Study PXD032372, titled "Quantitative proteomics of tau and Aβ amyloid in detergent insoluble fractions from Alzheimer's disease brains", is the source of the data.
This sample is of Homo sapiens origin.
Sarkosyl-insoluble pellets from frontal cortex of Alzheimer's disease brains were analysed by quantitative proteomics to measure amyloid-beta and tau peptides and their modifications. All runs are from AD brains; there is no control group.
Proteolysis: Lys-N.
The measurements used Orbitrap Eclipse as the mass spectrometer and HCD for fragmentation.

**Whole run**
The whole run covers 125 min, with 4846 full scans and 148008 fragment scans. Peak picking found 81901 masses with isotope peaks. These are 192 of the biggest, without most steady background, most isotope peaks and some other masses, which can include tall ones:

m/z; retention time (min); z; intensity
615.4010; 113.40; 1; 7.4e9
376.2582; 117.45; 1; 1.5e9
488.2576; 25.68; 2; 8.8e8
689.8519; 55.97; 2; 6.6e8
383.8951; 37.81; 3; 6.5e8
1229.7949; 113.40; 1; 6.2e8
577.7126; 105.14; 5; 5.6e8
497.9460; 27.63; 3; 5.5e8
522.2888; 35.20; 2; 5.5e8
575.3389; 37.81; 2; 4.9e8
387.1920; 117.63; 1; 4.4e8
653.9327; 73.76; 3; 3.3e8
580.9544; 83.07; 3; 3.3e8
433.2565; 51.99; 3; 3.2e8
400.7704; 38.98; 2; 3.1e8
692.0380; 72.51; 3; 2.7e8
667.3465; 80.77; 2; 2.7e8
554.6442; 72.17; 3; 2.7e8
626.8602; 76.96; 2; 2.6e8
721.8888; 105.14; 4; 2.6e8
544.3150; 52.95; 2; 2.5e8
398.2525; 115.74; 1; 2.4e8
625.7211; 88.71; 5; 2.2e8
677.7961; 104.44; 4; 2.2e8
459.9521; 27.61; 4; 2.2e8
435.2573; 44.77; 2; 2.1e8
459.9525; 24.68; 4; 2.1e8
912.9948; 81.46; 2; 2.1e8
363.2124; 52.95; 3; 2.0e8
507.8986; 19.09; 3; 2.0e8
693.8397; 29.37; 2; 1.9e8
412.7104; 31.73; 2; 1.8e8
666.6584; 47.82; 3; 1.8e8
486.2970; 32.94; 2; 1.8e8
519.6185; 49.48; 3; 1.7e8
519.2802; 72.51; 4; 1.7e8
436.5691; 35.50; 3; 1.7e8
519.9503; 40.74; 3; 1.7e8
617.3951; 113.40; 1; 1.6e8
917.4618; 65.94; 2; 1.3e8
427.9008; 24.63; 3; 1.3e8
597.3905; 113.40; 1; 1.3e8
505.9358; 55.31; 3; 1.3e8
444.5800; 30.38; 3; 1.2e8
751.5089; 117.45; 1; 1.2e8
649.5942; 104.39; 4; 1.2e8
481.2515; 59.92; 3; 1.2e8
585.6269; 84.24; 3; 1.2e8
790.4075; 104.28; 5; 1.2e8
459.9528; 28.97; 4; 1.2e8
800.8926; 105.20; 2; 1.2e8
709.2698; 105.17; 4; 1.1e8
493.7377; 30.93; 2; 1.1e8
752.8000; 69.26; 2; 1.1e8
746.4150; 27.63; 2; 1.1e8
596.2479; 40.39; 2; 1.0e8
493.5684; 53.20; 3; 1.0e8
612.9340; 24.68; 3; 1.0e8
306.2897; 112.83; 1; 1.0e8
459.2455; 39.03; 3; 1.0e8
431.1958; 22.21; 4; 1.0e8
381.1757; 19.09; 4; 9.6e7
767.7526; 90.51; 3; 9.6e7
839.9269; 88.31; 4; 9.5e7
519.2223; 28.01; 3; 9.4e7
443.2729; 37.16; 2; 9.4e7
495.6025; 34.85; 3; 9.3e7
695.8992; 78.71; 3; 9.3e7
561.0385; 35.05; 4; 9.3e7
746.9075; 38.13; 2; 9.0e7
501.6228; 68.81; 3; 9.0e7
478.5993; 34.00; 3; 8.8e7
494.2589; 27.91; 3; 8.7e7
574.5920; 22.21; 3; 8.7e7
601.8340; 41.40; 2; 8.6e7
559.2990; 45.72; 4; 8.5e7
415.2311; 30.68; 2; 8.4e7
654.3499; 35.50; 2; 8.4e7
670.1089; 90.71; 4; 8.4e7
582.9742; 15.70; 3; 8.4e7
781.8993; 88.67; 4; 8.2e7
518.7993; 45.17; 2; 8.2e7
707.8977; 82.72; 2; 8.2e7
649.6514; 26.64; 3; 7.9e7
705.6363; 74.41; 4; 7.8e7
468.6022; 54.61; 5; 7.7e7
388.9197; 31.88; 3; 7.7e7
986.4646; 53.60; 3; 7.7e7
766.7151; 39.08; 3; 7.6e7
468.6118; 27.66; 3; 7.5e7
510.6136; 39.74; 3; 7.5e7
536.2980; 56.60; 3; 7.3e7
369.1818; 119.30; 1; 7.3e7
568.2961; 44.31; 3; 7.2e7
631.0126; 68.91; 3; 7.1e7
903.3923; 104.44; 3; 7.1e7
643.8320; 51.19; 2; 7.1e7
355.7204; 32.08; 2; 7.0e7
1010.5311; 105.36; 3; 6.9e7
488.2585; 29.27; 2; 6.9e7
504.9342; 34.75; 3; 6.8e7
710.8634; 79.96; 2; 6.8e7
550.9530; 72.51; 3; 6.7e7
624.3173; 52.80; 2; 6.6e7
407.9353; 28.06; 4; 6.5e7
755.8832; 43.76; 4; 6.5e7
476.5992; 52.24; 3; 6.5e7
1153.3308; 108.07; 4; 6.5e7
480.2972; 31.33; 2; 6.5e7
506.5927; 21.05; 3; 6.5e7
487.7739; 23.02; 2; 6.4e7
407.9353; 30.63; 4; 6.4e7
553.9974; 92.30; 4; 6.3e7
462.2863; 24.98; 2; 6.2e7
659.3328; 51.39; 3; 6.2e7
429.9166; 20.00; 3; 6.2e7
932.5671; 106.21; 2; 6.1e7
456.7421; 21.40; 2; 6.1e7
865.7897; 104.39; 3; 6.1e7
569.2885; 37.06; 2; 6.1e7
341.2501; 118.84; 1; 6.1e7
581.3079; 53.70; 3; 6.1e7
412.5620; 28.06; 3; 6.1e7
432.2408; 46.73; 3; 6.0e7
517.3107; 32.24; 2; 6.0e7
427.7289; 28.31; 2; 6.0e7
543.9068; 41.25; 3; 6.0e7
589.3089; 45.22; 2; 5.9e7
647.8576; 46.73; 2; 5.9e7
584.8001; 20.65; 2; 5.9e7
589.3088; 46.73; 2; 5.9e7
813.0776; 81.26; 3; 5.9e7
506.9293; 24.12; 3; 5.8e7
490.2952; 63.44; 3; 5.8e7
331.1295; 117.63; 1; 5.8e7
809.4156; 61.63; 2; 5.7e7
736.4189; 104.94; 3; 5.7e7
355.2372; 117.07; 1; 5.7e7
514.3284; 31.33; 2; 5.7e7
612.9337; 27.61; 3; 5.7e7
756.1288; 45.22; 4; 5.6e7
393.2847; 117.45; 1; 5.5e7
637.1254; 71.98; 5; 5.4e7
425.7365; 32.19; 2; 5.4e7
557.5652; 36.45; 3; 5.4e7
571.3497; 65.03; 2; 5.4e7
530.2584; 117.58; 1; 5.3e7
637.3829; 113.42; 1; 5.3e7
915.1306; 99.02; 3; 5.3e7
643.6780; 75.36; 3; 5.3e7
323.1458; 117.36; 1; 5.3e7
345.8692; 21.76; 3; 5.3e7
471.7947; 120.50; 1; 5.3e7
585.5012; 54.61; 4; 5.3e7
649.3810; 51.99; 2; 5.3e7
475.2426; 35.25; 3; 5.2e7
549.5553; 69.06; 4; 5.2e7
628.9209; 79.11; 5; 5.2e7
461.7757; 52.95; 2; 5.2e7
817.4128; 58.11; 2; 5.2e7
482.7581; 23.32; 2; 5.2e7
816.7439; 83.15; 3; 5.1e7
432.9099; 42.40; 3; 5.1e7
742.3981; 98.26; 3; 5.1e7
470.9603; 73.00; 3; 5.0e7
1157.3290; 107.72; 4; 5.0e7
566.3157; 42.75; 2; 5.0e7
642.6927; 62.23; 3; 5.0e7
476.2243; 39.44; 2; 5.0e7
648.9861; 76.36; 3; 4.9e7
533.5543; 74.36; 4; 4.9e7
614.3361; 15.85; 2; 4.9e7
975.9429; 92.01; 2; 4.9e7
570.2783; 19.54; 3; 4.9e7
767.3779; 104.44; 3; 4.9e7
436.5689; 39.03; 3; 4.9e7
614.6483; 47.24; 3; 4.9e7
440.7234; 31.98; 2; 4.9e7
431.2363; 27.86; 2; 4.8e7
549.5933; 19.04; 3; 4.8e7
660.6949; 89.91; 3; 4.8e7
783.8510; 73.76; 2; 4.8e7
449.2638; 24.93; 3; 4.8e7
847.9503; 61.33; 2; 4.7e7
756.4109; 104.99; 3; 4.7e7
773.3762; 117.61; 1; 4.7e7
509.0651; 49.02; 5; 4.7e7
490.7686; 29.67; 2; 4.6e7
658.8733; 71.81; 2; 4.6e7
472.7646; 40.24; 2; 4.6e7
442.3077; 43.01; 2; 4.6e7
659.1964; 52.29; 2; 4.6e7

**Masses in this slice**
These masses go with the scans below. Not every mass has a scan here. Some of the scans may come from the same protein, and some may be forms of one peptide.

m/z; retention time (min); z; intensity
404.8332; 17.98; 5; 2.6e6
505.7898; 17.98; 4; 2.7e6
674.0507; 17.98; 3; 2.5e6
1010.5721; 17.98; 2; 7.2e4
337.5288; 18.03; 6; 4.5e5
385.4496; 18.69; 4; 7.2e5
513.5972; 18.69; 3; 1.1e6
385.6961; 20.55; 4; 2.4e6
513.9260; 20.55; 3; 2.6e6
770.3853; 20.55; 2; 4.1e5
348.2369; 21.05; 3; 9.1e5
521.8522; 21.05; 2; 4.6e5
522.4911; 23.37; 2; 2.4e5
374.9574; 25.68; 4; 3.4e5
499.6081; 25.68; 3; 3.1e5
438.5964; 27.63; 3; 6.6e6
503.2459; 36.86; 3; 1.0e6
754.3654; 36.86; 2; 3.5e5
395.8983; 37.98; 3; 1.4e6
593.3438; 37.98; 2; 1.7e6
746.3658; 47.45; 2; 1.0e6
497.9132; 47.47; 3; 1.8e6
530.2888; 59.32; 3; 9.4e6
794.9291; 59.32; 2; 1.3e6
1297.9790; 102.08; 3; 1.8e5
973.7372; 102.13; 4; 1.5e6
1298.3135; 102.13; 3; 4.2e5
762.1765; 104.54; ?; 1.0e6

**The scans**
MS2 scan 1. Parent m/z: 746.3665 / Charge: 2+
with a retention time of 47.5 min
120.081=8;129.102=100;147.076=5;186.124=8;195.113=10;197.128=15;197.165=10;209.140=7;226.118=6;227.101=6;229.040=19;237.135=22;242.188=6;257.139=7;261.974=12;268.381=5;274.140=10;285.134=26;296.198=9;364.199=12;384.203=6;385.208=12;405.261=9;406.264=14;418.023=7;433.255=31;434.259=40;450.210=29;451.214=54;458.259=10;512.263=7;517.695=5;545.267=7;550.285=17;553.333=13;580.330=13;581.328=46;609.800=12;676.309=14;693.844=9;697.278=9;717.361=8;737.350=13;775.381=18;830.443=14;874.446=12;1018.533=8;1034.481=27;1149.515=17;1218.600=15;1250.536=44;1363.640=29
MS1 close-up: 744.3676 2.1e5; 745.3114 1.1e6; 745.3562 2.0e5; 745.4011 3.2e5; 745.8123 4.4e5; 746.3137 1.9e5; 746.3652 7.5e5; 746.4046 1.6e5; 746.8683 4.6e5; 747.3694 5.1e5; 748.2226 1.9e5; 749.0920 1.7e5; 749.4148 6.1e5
Annotated peaks: b2 (242.188) | y3 (274.140) | b4 (458.259) | y5 (545.267) | b10++ (609.800) | y6 (676.309) | b12++ (693.844) | b6 (717.361) | precursor-H2O++ (737.350) | y7 (775.381) | y8 (874.446) | y9 (1034.481) | y10 (1149.515) | b10 (1218.600) | y11 (1250.536) | y12 (1363.640)
Leading candidate: KLTDC[Carbamidomethyl]VVMRDPAS
Estimated confidence: 0.99
Other candidates: none close
Protein: Heterogeneous nuclear ribonucleoproteins A2/B1 (HNRNPA2B1, P22626)

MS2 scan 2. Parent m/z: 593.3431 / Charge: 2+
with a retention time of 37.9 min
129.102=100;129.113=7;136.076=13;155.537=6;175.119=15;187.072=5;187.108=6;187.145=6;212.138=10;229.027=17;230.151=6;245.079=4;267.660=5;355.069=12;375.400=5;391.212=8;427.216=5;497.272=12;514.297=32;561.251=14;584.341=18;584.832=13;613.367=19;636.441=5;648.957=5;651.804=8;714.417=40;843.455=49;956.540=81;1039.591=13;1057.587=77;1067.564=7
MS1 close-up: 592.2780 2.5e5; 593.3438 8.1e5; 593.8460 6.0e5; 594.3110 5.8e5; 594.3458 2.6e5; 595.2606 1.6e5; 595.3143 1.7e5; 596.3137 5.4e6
Annotated peaks: Imm-R (129.113) | y1 (175.119) | b2-H2O (212.138) | b2 (230.151) | int ETVP (427.216) | y4-NH3 (497.272) | y4 (514.297) | precursor-H2O++ (584.341) | precursor-NH3++ (584.832) | y5 (613.367) | y6 (714.417) | y7 (843.455) | y8 (956.540) | y9 (1057.587)
Leading candidate: KTLETVPLER
Estimated confidence: 0.99
Other candidates: none close
Protein: Heterogeneous nuclear ribonucleoproteins A2/B1 (HNRNPA2B1, P22626)

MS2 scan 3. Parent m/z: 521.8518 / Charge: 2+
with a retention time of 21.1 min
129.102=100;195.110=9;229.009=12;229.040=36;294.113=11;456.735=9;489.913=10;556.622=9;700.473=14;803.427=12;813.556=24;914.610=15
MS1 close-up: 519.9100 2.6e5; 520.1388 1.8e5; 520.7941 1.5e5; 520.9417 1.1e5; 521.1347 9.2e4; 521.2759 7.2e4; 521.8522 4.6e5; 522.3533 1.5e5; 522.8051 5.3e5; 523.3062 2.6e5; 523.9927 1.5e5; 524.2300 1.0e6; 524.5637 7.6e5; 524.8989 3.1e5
Annotated peaks: y1-H2O (129.102) | y6 (700.473) | y7 (813.556) | y8 (914.610)
Leading candidate: KTLVVKVQK
Estimated confidence: 0.90
Other candidates: none close
Protein: Sodium- and chloride-dependent GABA transporter 1 (SLC6A1, P30531)

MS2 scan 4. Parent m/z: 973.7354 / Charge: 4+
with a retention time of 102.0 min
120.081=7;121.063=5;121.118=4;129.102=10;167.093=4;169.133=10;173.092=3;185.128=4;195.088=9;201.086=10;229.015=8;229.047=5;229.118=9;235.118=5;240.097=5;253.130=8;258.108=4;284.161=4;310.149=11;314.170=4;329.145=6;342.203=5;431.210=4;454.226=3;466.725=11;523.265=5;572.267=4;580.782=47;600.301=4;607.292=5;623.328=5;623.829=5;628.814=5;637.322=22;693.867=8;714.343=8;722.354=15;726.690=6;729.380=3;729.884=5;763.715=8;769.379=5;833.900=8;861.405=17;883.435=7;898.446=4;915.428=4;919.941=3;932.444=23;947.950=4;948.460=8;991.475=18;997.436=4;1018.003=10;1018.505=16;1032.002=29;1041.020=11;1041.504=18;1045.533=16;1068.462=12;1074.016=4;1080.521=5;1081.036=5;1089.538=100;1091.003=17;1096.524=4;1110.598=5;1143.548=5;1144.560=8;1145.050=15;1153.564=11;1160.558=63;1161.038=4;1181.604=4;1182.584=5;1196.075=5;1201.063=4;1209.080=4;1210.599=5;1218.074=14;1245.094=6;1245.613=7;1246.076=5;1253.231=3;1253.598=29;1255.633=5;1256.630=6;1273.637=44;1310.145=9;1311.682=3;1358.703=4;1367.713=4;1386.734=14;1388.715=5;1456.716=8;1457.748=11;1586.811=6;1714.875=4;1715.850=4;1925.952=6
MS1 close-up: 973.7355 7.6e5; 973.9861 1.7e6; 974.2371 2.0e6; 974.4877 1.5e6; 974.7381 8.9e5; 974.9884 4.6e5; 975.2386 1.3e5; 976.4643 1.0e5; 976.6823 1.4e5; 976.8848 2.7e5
Annotated peaks: Imm-F (120.081) | b2-NH3++ (121.063) | int GH-CO (167.093) | int AE-CO (173.092) | int AI (185.128) | int GH (195.088) | int AE (201.086) | int EV (229.118) | y2-H2O (235.118) | int EQ-H2O (240.097) | y2 (253.130) | int EQ (258.108) | int PVS (284.161) | y3 (310.149) | int IAE (314.170) | int AEQ (329.145) | int IDL (342.203) | b7++ (431.210) | b4-NH3 (454.226) | b8++ (466.725) | b9++ (523.265) | b10-NH3++ (572.267) | b10++ (580.782) | b5 (600.301) | b11-NH3++ (628.814) | b11++ (637.322) | b12++ (693.867) | b6 (714.343) | y9 (722.354) | y22+++ (726.690) | b13++ (729.380) | b13++ iso1 (729.884) | y16++ (769.379) | y17++ (833.900) | b7 (861.405) | y18++ (883.435) | b8-NH3 (915.428) | b8 (932.444) | y19++ (947.950) | y19++ iso1 (948.460) | y20++ (991.475) | y21-H2O++ (1032.002) | y21++ (1041.020) | b9 (1045.533) | y12 (1068.462) | y22-H2O++ (1080.521) | y22-NH3++ (1081.036) | y22++ (1089.538) | b10-NH3 (1143.548) | y23-H2O++ (1144.560) | y23-NH3++ (1145.050) | y23++ (1153.564) | b10 (1160.558) | y24-H2O++ (1209.080) | y24++ (1218.074) | y25-NH3++ (1245.094) | y25++ (1253.598) | b11-H2O (1255.633) | b11-NH3 (1256.630) | b11 (1273.637) | y26++ (1310.145) | b12 (1386.734) | b13 (1457.748) | b14 (1586.811) | b15 (1714.875)
Leading candidate: KEVNENFAIDLIAEQPVSEVETRVIAC[Carbamidomethyl]DGGGGALGHP
Estimated confidence: 0.99
Other candidates: none close
Protein: NADH dehydrogenase [ubiquinone] iron-sulfur protein 6, mitochondrial (NDUFS6, O75380)

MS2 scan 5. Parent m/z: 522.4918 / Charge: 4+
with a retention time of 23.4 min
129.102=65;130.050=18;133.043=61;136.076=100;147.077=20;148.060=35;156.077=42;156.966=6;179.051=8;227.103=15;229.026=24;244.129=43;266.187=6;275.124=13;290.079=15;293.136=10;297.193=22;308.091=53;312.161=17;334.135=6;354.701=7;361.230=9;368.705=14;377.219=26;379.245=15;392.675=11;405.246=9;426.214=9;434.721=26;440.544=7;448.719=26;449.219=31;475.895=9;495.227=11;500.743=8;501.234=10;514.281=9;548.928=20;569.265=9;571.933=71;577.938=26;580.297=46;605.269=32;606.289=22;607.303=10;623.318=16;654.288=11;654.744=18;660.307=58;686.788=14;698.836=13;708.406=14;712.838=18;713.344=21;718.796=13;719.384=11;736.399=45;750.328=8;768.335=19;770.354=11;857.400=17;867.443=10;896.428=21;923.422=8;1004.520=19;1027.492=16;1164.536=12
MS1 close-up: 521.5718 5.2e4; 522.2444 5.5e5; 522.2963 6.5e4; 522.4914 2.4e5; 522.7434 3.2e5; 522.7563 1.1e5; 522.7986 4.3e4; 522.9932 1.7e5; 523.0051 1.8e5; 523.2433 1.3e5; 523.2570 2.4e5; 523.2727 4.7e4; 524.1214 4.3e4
Annotated peaks: Imm-C(cam) (133.043) | Imm-Y (136.076) | y1 (156.077) | y2-H2O (275.124) | y2 (293.136) | y10+++ (440.544) | y9++ (580.297) | b6 (605.269) | y10++ (660.307) | b7-H2O (750.328) | b7 (768.335) | y12++ (770.354)
Leading candidate: KTGTC[Carbamidomethyl]GYC[Carbamidomethyl]GLQFRQHHH
Estimated confidence: 0.90
Other candidates: none close
Protein: NADH dehydrogenase [ubiquinone] iron-sulfur protein 6, mitochondrial (NDUFS6, O75380)

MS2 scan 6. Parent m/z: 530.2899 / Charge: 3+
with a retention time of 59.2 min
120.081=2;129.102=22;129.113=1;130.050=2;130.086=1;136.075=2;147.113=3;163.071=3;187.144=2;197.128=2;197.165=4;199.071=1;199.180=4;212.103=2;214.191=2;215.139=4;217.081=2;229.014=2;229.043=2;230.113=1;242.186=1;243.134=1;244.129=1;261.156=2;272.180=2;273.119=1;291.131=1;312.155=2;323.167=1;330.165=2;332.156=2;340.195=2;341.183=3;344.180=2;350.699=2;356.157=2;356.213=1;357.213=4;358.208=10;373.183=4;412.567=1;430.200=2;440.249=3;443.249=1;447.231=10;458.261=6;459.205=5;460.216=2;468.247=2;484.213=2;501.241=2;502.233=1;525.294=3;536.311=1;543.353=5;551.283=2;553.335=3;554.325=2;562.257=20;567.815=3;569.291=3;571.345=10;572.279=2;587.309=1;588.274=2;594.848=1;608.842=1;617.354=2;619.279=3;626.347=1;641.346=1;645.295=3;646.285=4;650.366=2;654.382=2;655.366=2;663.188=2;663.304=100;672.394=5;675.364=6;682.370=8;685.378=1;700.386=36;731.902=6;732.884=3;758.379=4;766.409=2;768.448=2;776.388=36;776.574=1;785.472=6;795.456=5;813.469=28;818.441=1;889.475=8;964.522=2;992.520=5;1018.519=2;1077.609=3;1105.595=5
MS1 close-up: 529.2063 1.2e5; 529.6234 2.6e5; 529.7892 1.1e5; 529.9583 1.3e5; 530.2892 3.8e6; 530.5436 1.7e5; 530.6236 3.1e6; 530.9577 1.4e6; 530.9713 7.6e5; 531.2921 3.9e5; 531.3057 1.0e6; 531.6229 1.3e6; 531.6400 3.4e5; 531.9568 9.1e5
Annotated peaks: Imm-R (129.113) | y2 (163.071) | int TI-CO (187.144) | int TI-H2O (197.128) | int DT-H2O (199.071) | a2 (214.191) | int TI (215.139) | int DT (217.081) | b2 (242.186) | int IE (243.134) | y3-H2O (273.119) | y3 (291.131) | int IDT-H2O (312.155) | int IDT (330.165) | y6++ (332.156) | int TIE (344.180) | b6++ (350.699) | b3 (357.213) | int TDR (373.183) | y4-NH3 (430.200) | b4-H2O (440.249) | int IDTI (443.249) | y4 (447.231) | b4 (458.261) | int DTIE (459.205) | y9-NH3++ (501.241) | a5 (543.353) | b5-H2O (553.335) | b5-NH3 (554.325) | y5 (562.257) | b5 (571.345) | y6-H2O (645.295) | y6-NH3 (646.285) | y6 (663.304) | a6 (672.394) | b6-H2O (682.370) | b6 (700.386) | y7-H2O (758.379) | y7 (776.388) | a7 (785.472) | b7-H2O (795.456) | b7 (813.469) | y8 (889.475) | y9 (1018.519)
Leading candidate: KIDTIEIITDRQSG
Estimated confidence: 0.99
Other candidates: none close
Protein: Heterogeneous nuclear ribonucleoproteins A2/B1 (HNRNPA2B1, P22626)

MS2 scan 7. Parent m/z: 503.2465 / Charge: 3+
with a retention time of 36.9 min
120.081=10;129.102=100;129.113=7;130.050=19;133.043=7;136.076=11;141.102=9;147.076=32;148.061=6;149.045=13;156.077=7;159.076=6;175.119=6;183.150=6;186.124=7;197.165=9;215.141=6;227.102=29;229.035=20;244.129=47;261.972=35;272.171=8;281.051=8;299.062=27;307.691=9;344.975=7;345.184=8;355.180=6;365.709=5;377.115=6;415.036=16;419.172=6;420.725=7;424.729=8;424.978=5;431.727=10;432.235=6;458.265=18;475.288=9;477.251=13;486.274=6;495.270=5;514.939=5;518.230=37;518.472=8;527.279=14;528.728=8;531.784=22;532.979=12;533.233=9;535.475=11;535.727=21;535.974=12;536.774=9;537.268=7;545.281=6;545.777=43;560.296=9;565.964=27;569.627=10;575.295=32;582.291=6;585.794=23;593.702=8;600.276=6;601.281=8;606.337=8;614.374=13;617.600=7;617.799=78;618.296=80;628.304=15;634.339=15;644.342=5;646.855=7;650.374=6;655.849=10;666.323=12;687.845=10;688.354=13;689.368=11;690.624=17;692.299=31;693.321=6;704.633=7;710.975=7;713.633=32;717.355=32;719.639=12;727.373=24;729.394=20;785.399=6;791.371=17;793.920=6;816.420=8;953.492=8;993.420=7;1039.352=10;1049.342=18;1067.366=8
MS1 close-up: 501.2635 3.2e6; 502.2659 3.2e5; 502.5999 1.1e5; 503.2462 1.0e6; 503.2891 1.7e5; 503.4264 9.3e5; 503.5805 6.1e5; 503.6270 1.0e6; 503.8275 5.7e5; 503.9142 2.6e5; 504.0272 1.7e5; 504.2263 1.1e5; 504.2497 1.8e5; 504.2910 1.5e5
Relative to scan 1, the neutral mass is about 16.00 Da heavier. The peaks in common include scan 1's b4 and b6. Shifted by that mass, divided by the ion's charge: scan 1's b10++ to 617.799, y6 to 692.299, y7 to 791.371.
Annotated peaks: Imm-R (129.113) | Imm-C(cam) (133.043) | y2-H2O (159.076) | int TDC[Carbamidomethyl] (377.115) | int M[Oxidation]RD (419.172) | b4 (458.265) | b9++ (560.296) | b5-H2O (600.276) | b10++ (617.799) | b5 (618.296) | y6-CH4SO (628.304) | b11++ (666.323) | a6 (689.368) | y6 (692.299) | b12-NH3++ (693.321) | b6 (717.355) | y7-CH4SO (727.373) | y7 (791.371) | b7 (816.420)
Leading candidate: KLTDC[Carbamidomethyl]VVM[Oxidation]RDPAS
Estimated confidence: 0.99
Other candidates: none close
Protein: Heterogeneous nuclear ribonucleoproteins A2/B1 (HNRNPA2B1, P22626)

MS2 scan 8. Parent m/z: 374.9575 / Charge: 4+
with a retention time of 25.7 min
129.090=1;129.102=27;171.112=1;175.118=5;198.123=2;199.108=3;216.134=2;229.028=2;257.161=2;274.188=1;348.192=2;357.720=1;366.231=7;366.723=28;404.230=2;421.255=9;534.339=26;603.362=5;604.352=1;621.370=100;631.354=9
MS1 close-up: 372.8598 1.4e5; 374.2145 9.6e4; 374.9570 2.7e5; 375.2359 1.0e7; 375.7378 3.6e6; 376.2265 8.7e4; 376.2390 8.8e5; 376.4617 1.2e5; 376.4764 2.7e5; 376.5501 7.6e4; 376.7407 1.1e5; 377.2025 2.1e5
Annotated peaks: y1 (175.118) | y2-NH3 (257.161) | y2 (274.188) | y3-NH3 (404.230) | y3 (421.255)
Leading candidate: KRSSRSITC[Carbamidomethyl]FVR
Estimated confidence: 0.90
Other candidates: none close
Protein: Isoform 2 of Alanyl-tRNA editing protein Aarsd1 (AARSD1, Q9BTE6-2) (or a close relative)

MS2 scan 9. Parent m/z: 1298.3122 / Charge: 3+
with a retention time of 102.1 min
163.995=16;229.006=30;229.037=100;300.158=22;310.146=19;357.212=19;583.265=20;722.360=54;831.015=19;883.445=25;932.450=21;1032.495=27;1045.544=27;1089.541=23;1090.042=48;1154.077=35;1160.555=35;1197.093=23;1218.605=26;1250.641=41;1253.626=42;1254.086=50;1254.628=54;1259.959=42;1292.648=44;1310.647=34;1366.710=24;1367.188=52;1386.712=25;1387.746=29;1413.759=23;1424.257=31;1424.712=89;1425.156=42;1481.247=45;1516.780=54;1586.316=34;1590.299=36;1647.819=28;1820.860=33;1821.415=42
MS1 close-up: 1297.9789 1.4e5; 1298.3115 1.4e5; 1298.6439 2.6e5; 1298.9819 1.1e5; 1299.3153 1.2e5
Against scan 4, this peptide measures about 1.00 Da heavier. Shared peaks include scan 4's b8, b9, b10, b12, y3, y9, y18++ and y22++. Moved by the same mass, divided by the ion's charge: that scan's y23++ to 1154.077, y25++ to 1254.086, y26++ to 1310.647.
Annotated peaks: int AID (300.158) | y3 (310.146) | b3 (357.212) | b5-NH3 (583.265) | y9 (722.360) | y18++ (883.445) | b8 (932.450) | y21-NH3++ (1032.495) | b9 (1045.544) | y22++ (1089.541) | y22++ iso1 (1090.042) | y23++ (1154.077) | b10 (1160.555) | y24++ (1218.605) | y25++ (1254.086) | precursor-NH3+++ (1292.648) | y26++ (1310.647) | y27++ (1367.188) | b12 (1386.712) | y28++ (1424.712) | y29++ (1481.247) | y30++ (1516.780) | b28++ (1586.316) | y31++ (1590.299) | b35++ (1820.860)
Leading candidate: KEVNENFAIDLIAEQ[Deamidated]PVSEVETRVIAC[Carbamidomethyl]DGGGGALGHP
Estimated confidence: 0.75
Other candidates: KEVNENFAIDLIAEQPVSEVETRVIAC[Carbamidomethyl]DGGGGALGHP isolated at M+1 (0.10)
The extra dalton could be deamidation or an isotope peak.
Protein: NADH dehydrogenase [ubiquinone] iron-sulfur protein 6, mitochondrial (NDUFS6, O75380)

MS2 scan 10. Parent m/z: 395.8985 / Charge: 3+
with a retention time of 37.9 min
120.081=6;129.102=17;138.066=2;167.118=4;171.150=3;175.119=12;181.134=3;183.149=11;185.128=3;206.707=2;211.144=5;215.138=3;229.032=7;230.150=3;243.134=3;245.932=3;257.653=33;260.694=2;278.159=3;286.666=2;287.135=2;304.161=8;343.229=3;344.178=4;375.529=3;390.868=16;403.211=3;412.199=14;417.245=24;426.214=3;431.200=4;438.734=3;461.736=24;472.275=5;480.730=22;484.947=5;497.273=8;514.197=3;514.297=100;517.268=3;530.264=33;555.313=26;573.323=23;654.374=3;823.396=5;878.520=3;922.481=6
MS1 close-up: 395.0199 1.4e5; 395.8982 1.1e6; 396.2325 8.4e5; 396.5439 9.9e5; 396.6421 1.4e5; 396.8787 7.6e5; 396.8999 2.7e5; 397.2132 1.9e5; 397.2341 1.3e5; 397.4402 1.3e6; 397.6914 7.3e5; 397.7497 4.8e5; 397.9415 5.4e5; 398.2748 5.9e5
The same neutral mass as scan 2, at another charge and at about the same time. Shared peaks include scan 2's b2, y1 and y4.
Annotated peaks: y1 (175.119) | int PL-CO (183.149) | int PL (211.144) | int TL (215.138) | b2 (230.150) | int LE (243.134) | y4++ (257.653) | b5-H2O++ (278.159) | y2-NH3 (287.135) | y2 (304.161) | int TLE (344.178) | y3 (417.245) | b4 (472.275) | y4-NH3 (497.273) | y4 (514.297) | b5-H2O (555.313) | b5 (573.323) | b6-H2O (654.374)
Leading candidate: KTLETVPLER
Estimated confidence: 0.99
Other candidates: none close
Protein: Heterogeneous nuclear ribonucleoproteins A2/B1 (HNRNPA2B1, P22626)

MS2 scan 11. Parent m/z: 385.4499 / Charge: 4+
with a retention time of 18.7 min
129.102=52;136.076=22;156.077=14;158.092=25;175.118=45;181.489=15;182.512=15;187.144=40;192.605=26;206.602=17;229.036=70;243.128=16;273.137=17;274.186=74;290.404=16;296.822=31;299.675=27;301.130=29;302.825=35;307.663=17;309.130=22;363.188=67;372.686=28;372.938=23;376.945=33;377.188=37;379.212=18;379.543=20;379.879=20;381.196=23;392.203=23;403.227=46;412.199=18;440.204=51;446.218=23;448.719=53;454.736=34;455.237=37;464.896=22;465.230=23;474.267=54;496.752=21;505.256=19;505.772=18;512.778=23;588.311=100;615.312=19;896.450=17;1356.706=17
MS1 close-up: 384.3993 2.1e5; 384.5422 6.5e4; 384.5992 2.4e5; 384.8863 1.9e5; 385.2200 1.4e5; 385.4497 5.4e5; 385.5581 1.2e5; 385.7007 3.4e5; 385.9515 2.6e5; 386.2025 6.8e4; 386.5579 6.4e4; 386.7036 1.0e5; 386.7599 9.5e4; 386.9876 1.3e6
Annotated peaks: Imm-Y (136.076) | y1-NH3 (158.092) | y1 (175.118) | b3-NH3++ (206.602) | y2 (274.186) | int YH (301.130) | int NGH (309.130) | y6++ (363.188) | precursor-NH3++++ (381.196) | y3 (403.227) | b3-NH3 (412.199) | y8-NH3++ (440.204) | y8++ (448.719) | y4 (474.267) | y9-NH3++ (496.752) | y9++ (505.256) | y5 (588.311) | y11-H2O++ (615.312) | y8 (896.450)
Leading candidate: KYHTINGHNAEVR
Estimated confidence: 0.99
Other candidates: none close
Protein: Heterogeneous nuclear ribonucleoproteins A2/B1 (HNRNPA2B1, P22626)

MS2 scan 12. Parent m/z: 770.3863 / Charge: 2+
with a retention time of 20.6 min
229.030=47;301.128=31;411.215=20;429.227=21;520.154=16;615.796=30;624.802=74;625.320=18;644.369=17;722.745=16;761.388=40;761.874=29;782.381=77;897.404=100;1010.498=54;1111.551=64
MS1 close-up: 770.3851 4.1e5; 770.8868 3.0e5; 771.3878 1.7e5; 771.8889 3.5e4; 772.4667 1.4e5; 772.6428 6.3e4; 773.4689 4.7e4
Annotated peaks: int YH (301.128) | b3-H2O (411.215) | b3 (429.227) | y11-H2O++ (615.796) | y11++ (624.802) | precursor-H2O++ (761.388) | precursor-NH3++ (761.874) | y7 (782.381) | y8 (897.404) | y9 (1010.498) | y10 (1111.551)
Leading candidate: KYHTIN[Deamidated]GHNAEVR
Estimated confidence: 0.90
Other candidates: none close
Protein: Heterogeneous nuclear ribonucleoproteins A2/B1 (HNRNPA2B1, P22626)

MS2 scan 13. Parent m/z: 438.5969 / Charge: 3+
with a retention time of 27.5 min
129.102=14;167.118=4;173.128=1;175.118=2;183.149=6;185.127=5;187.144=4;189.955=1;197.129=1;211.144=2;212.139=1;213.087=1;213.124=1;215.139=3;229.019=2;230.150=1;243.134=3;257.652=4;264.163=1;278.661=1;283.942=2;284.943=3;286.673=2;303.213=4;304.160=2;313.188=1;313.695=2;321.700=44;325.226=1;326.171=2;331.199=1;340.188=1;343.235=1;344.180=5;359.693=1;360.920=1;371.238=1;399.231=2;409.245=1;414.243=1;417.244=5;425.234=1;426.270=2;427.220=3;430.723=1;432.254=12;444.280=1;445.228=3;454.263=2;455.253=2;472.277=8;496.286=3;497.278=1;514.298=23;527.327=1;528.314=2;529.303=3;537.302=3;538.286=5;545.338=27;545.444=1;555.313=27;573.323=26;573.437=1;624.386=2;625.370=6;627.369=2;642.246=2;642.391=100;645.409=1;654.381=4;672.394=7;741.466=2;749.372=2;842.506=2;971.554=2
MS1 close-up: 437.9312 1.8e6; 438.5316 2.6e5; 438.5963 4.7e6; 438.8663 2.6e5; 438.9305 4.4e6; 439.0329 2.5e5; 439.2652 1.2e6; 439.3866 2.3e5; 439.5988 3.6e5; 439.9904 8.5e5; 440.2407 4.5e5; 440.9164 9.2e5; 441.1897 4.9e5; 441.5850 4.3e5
Against scan 10, the neutral mass is about 128.10 Da heavier. Recurring here: scan 10's b2, b4 and b5. Shifted by that mass, divided by the ion's charge: scan 10's y1 to 303.213 (y2 here), y2 to 432.254 (y3 here), y3 to 545.338 (y4 here), y4 to 642.391 (y5 here), y4++ to 321.700 (y5++ here).
Annotated peaks: y1-H2O (129.102) | int PL-CO (183.149) | int TL-CO (187.144) | int VP (197.129) | int PL (211.144) | b2-H2O (212.139) | b2-NH3 (213.124) | int TL (215.139) | b2 (230.150) | int LE (243.134) | y2 (303.213) | y5-NH3++ (313.188) | y5++ (321.700) | b3-H2O (325.226) | int TLE-H2O (326.171) | int PLE (340.188) | b3 (343.235) | int TLE (344.180) | y6++ (371.238) | y3-H2O (414.243) | int ETVP (427.220) | y3 (432.254) | a4 (444.280) | int TLET (445.228) | b4-H2O (454.263) | b4-NH3 (455.253) | b4 (472.277) | int PLER (496.286) | b9-H2O++ (497.278) | y4-H2O (527.327) | y4-NH3 (528.314) | y4 (545.338) | b5-H2O (555.313) | b5 (573.323) | y5-H2O (624.386) | y5-NH3 (625.370) | y5 (642.391) | b6-H2O (654.381) | b6 (672.394) | y6 (741.466) | y7 (842.506) | y8 (971.554)
Leading candidate: KTLETVPLERK
Estimated confidence: 0.99
Other candidates: none close
Protein: Heterogeneous nuclear ribonucleoproteins A2/B1 (HNRNPA2B1, P22626)

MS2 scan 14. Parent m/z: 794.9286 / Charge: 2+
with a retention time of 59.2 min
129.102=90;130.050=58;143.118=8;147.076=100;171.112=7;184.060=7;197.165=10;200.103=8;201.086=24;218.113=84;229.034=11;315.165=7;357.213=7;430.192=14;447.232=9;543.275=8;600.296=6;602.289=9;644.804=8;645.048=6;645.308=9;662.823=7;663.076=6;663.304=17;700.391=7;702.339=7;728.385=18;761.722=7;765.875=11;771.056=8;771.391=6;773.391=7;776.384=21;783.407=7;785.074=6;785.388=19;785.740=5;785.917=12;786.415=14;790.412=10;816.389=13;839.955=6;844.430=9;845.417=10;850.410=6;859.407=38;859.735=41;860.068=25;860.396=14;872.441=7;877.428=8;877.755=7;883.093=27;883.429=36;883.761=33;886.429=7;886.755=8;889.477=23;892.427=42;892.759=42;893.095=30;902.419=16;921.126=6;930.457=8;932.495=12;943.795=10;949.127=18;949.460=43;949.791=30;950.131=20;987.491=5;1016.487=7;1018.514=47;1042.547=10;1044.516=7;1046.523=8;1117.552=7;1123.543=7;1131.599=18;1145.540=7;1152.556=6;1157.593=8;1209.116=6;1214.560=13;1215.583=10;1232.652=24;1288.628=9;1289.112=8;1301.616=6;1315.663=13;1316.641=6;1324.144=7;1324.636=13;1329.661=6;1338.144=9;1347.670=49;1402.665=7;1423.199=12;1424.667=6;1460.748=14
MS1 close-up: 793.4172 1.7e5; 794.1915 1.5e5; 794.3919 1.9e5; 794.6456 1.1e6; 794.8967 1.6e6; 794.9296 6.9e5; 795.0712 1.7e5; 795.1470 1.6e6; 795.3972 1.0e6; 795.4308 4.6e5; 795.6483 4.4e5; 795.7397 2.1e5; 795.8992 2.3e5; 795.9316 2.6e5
The same neutral mass as scan 6, at another charge and at about the same time. Recurring here: that scan's b3, b6, y4, y6, y7, y8 and y9.
Annotated peaks: b3 (357.213) | y4 (447.232) | y6 (663.304) | b6 (700.391) | y7 (776.384) | precursor-H2O++ (785.917) | precursor-NH3++ (786.415) | y8-NH3 (872.441) | y8 (889.477) | y9 (1018.514) | y10 (1131.599) | y11 (1232.652) | y12-H2O (1329.661) | y12 (1347.670) | y13 (1460.748)
Leading candidate: KIDTIEIITDRQSG
Estimated confidence: 0.99
Other candidates: none close
Protein: Heterogeneous nuclear ribonucleoproteins A2/B1 (HNRNPA2B1, P22626)

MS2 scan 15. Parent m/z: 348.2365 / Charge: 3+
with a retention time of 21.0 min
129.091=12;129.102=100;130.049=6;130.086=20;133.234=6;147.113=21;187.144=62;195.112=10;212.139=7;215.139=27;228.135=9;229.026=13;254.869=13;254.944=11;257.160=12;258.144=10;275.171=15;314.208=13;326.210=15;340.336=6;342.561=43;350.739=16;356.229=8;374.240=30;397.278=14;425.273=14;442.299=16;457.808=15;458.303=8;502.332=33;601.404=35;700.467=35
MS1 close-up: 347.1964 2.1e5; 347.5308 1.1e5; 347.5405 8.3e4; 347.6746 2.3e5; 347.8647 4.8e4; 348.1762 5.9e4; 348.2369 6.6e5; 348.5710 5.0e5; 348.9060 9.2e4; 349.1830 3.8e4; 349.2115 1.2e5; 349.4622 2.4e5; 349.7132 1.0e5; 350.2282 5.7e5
Annotated peaks: y1-H2O (129.102) | y1-NH3 (130.086) | y1 (147.113) | int TL-CO (187.144) | b2-H2O (212.139) | int TL (215.139) | int VQ (228.135) | y2-H2O (257.160) | y2-NH3 (258.144) | y2 (275.171) | int TLV (314.208) | b3-NH3 (326.210) | precursor-NH3+++ (342.561) | y6++ (350.739) | y3-H2O (356.229) | y3 (374.240) | b4-NH3 (425.273) | b4 (442.299) | y8++ (457.808) | y4 (502.332) | y5 (601.404) | y6 (700.467)
Leading candidate: KTLVVKVQK
Estimated confidence: 0.99
Other candidates: none close
Protein: Sodium- and chloride-dependent GABA transporter 1 (SLC6A1, P30531)

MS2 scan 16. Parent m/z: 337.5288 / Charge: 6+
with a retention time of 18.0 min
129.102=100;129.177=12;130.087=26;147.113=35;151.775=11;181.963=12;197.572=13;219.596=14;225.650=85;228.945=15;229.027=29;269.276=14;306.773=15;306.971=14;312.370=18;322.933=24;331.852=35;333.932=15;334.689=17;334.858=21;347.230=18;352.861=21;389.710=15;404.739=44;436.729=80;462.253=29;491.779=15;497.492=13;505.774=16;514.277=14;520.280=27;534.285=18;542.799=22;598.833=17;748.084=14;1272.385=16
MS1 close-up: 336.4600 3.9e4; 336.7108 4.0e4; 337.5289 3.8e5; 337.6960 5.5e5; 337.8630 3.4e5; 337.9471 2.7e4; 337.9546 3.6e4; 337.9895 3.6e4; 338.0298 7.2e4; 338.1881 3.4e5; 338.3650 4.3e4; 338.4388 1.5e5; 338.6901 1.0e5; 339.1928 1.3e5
Annotated peaks: y1-H2O (129.102) | y1-NH3 (130.087) | y1 (147.113) | precursor-NH3^6 (334.689) | precursor-NH3^6 iso1 (334.858) | y3 (347.230) | y8++ (404.739) | b8-NH3++ (462.253) | b9-NH3++ (505.774) | b10-NH3++ (534.285) | b10++ (542.799)
Leading candidate: KRAVAREESGKPGAHVTVK
Estimated confidence: 0.90
Other candidates: none close
Protein: Heterogeneous nuclear ribonucleoproteins A2/B1 (HNRNPA2B1, P22626)

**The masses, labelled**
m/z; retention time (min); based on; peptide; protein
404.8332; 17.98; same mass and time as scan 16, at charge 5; KRAVAREESGKPGAHVTVK; HNRNPA2B1
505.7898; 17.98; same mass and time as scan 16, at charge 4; KRAVAREESGKPGAHVTVK; HNRNPA2B1
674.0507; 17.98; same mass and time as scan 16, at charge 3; KRAVAREESGKPGAHVTVK; HNRNPA2B1
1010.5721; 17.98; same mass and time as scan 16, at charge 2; KRAVAREESGKPGAHVTVK; HNRNPA2B1
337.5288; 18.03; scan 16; KRAVAREESGKPGAHVTVK; HNRNPA2B1
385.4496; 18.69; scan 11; KYHTINGHNAEVR; HNRNPA2B1
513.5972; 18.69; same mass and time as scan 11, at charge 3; KYHTINGHNAEVR; HNRNPA2B1
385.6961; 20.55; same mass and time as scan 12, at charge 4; KYHTIN[Deamidated]GHNAEVR; HNRNPA2B1
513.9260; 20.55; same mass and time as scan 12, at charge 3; KYHTIN[Deamidated]GHNAEVR; HNRNPA2B1
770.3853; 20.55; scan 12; KYHTIN[Deamidated]GHNAEVR; HNRNPA2B1
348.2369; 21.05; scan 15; KTLVVKVQK; SLC6A1
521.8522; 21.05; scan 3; KTLVVKVQK; SLC6A1
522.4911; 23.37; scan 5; KTGTC[Carbamidomethyl]GYC[Carbamidomethyl]GLQFRQHHH; NDUFS6
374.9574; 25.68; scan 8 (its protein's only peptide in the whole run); KRSSRSITC[Carbamidomethyl]FVR; AARSD1 (or a close relative) (rests on one peptide)
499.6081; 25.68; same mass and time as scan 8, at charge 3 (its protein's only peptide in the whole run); KRSSRSITC[Carbamidomethyl]FVR; AARSD1 (or a close relative) (rests on one peptide)
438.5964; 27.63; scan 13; KTLETVPLERK; HNRNPA2B1
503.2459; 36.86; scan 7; KLTDC[Carbamidomethyl]VVM[Oxidation]RDPAS; HNRNPA2B1
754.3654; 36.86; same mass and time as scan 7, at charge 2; KLTDC[Carbamidomethyl]VVM[Oxidation]RDPAS; HNRNPA2B1
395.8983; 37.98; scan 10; KTLETVPLER; HNRNPA2B1
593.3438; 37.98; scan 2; KTLETVPLER; HNRNPA2B1
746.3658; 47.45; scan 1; KLTDC[Carbamidomethyl]VVMRDPAS; HNRNPA2B1
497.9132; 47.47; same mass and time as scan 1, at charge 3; KLTDC[Carbamidomethyl]VVMRDPAS; HNRNPA2B1
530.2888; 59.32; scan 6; KIDTIEIITDRQSG; HNRNPA2B1
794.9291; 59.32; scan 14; KIDTIEIITDRQSG; HNRNPA2B1
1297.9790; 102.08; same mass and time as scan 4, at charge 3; KEVNENFAIDLIAEQPVSEVETRVIAC[Carbamidomethyl]DGGGGALGHP; NDUFS6
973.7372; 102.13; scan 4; KEVNENFAIDLIAEQPVSEVETRVIAC[Carbamidomethyl]DGGGGALGHP; NDUFS6
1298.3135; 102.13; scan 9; KEVNENFAIDLIAEQ[Deamidated]PVSEVETRVIAC[Carbamidomethyl]DGGGGALGHP (uncertain); NDUFS6
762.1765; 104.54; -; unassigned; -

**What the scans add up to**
- Scans 1, 2, 6, 7, 10, 11, 12, 13, 14 and 16: 6 peptides of Heterogeneous nuclear ribonucleoproteins A2/B1 (HNRNPA2B1, P22626). These scans cover residues 3-13, 46-58, 94-112, 137-150 and 173-185 of its 353 residues.
- Scans 4, 5 and 9: 2 peptides of NADH dehydrogenase [ubiquinone] iron-sulfur protein 6, mitochondrial (NDUFS6, O75380). These scans cover residues 61-97 and 108-124 of its 124 residues.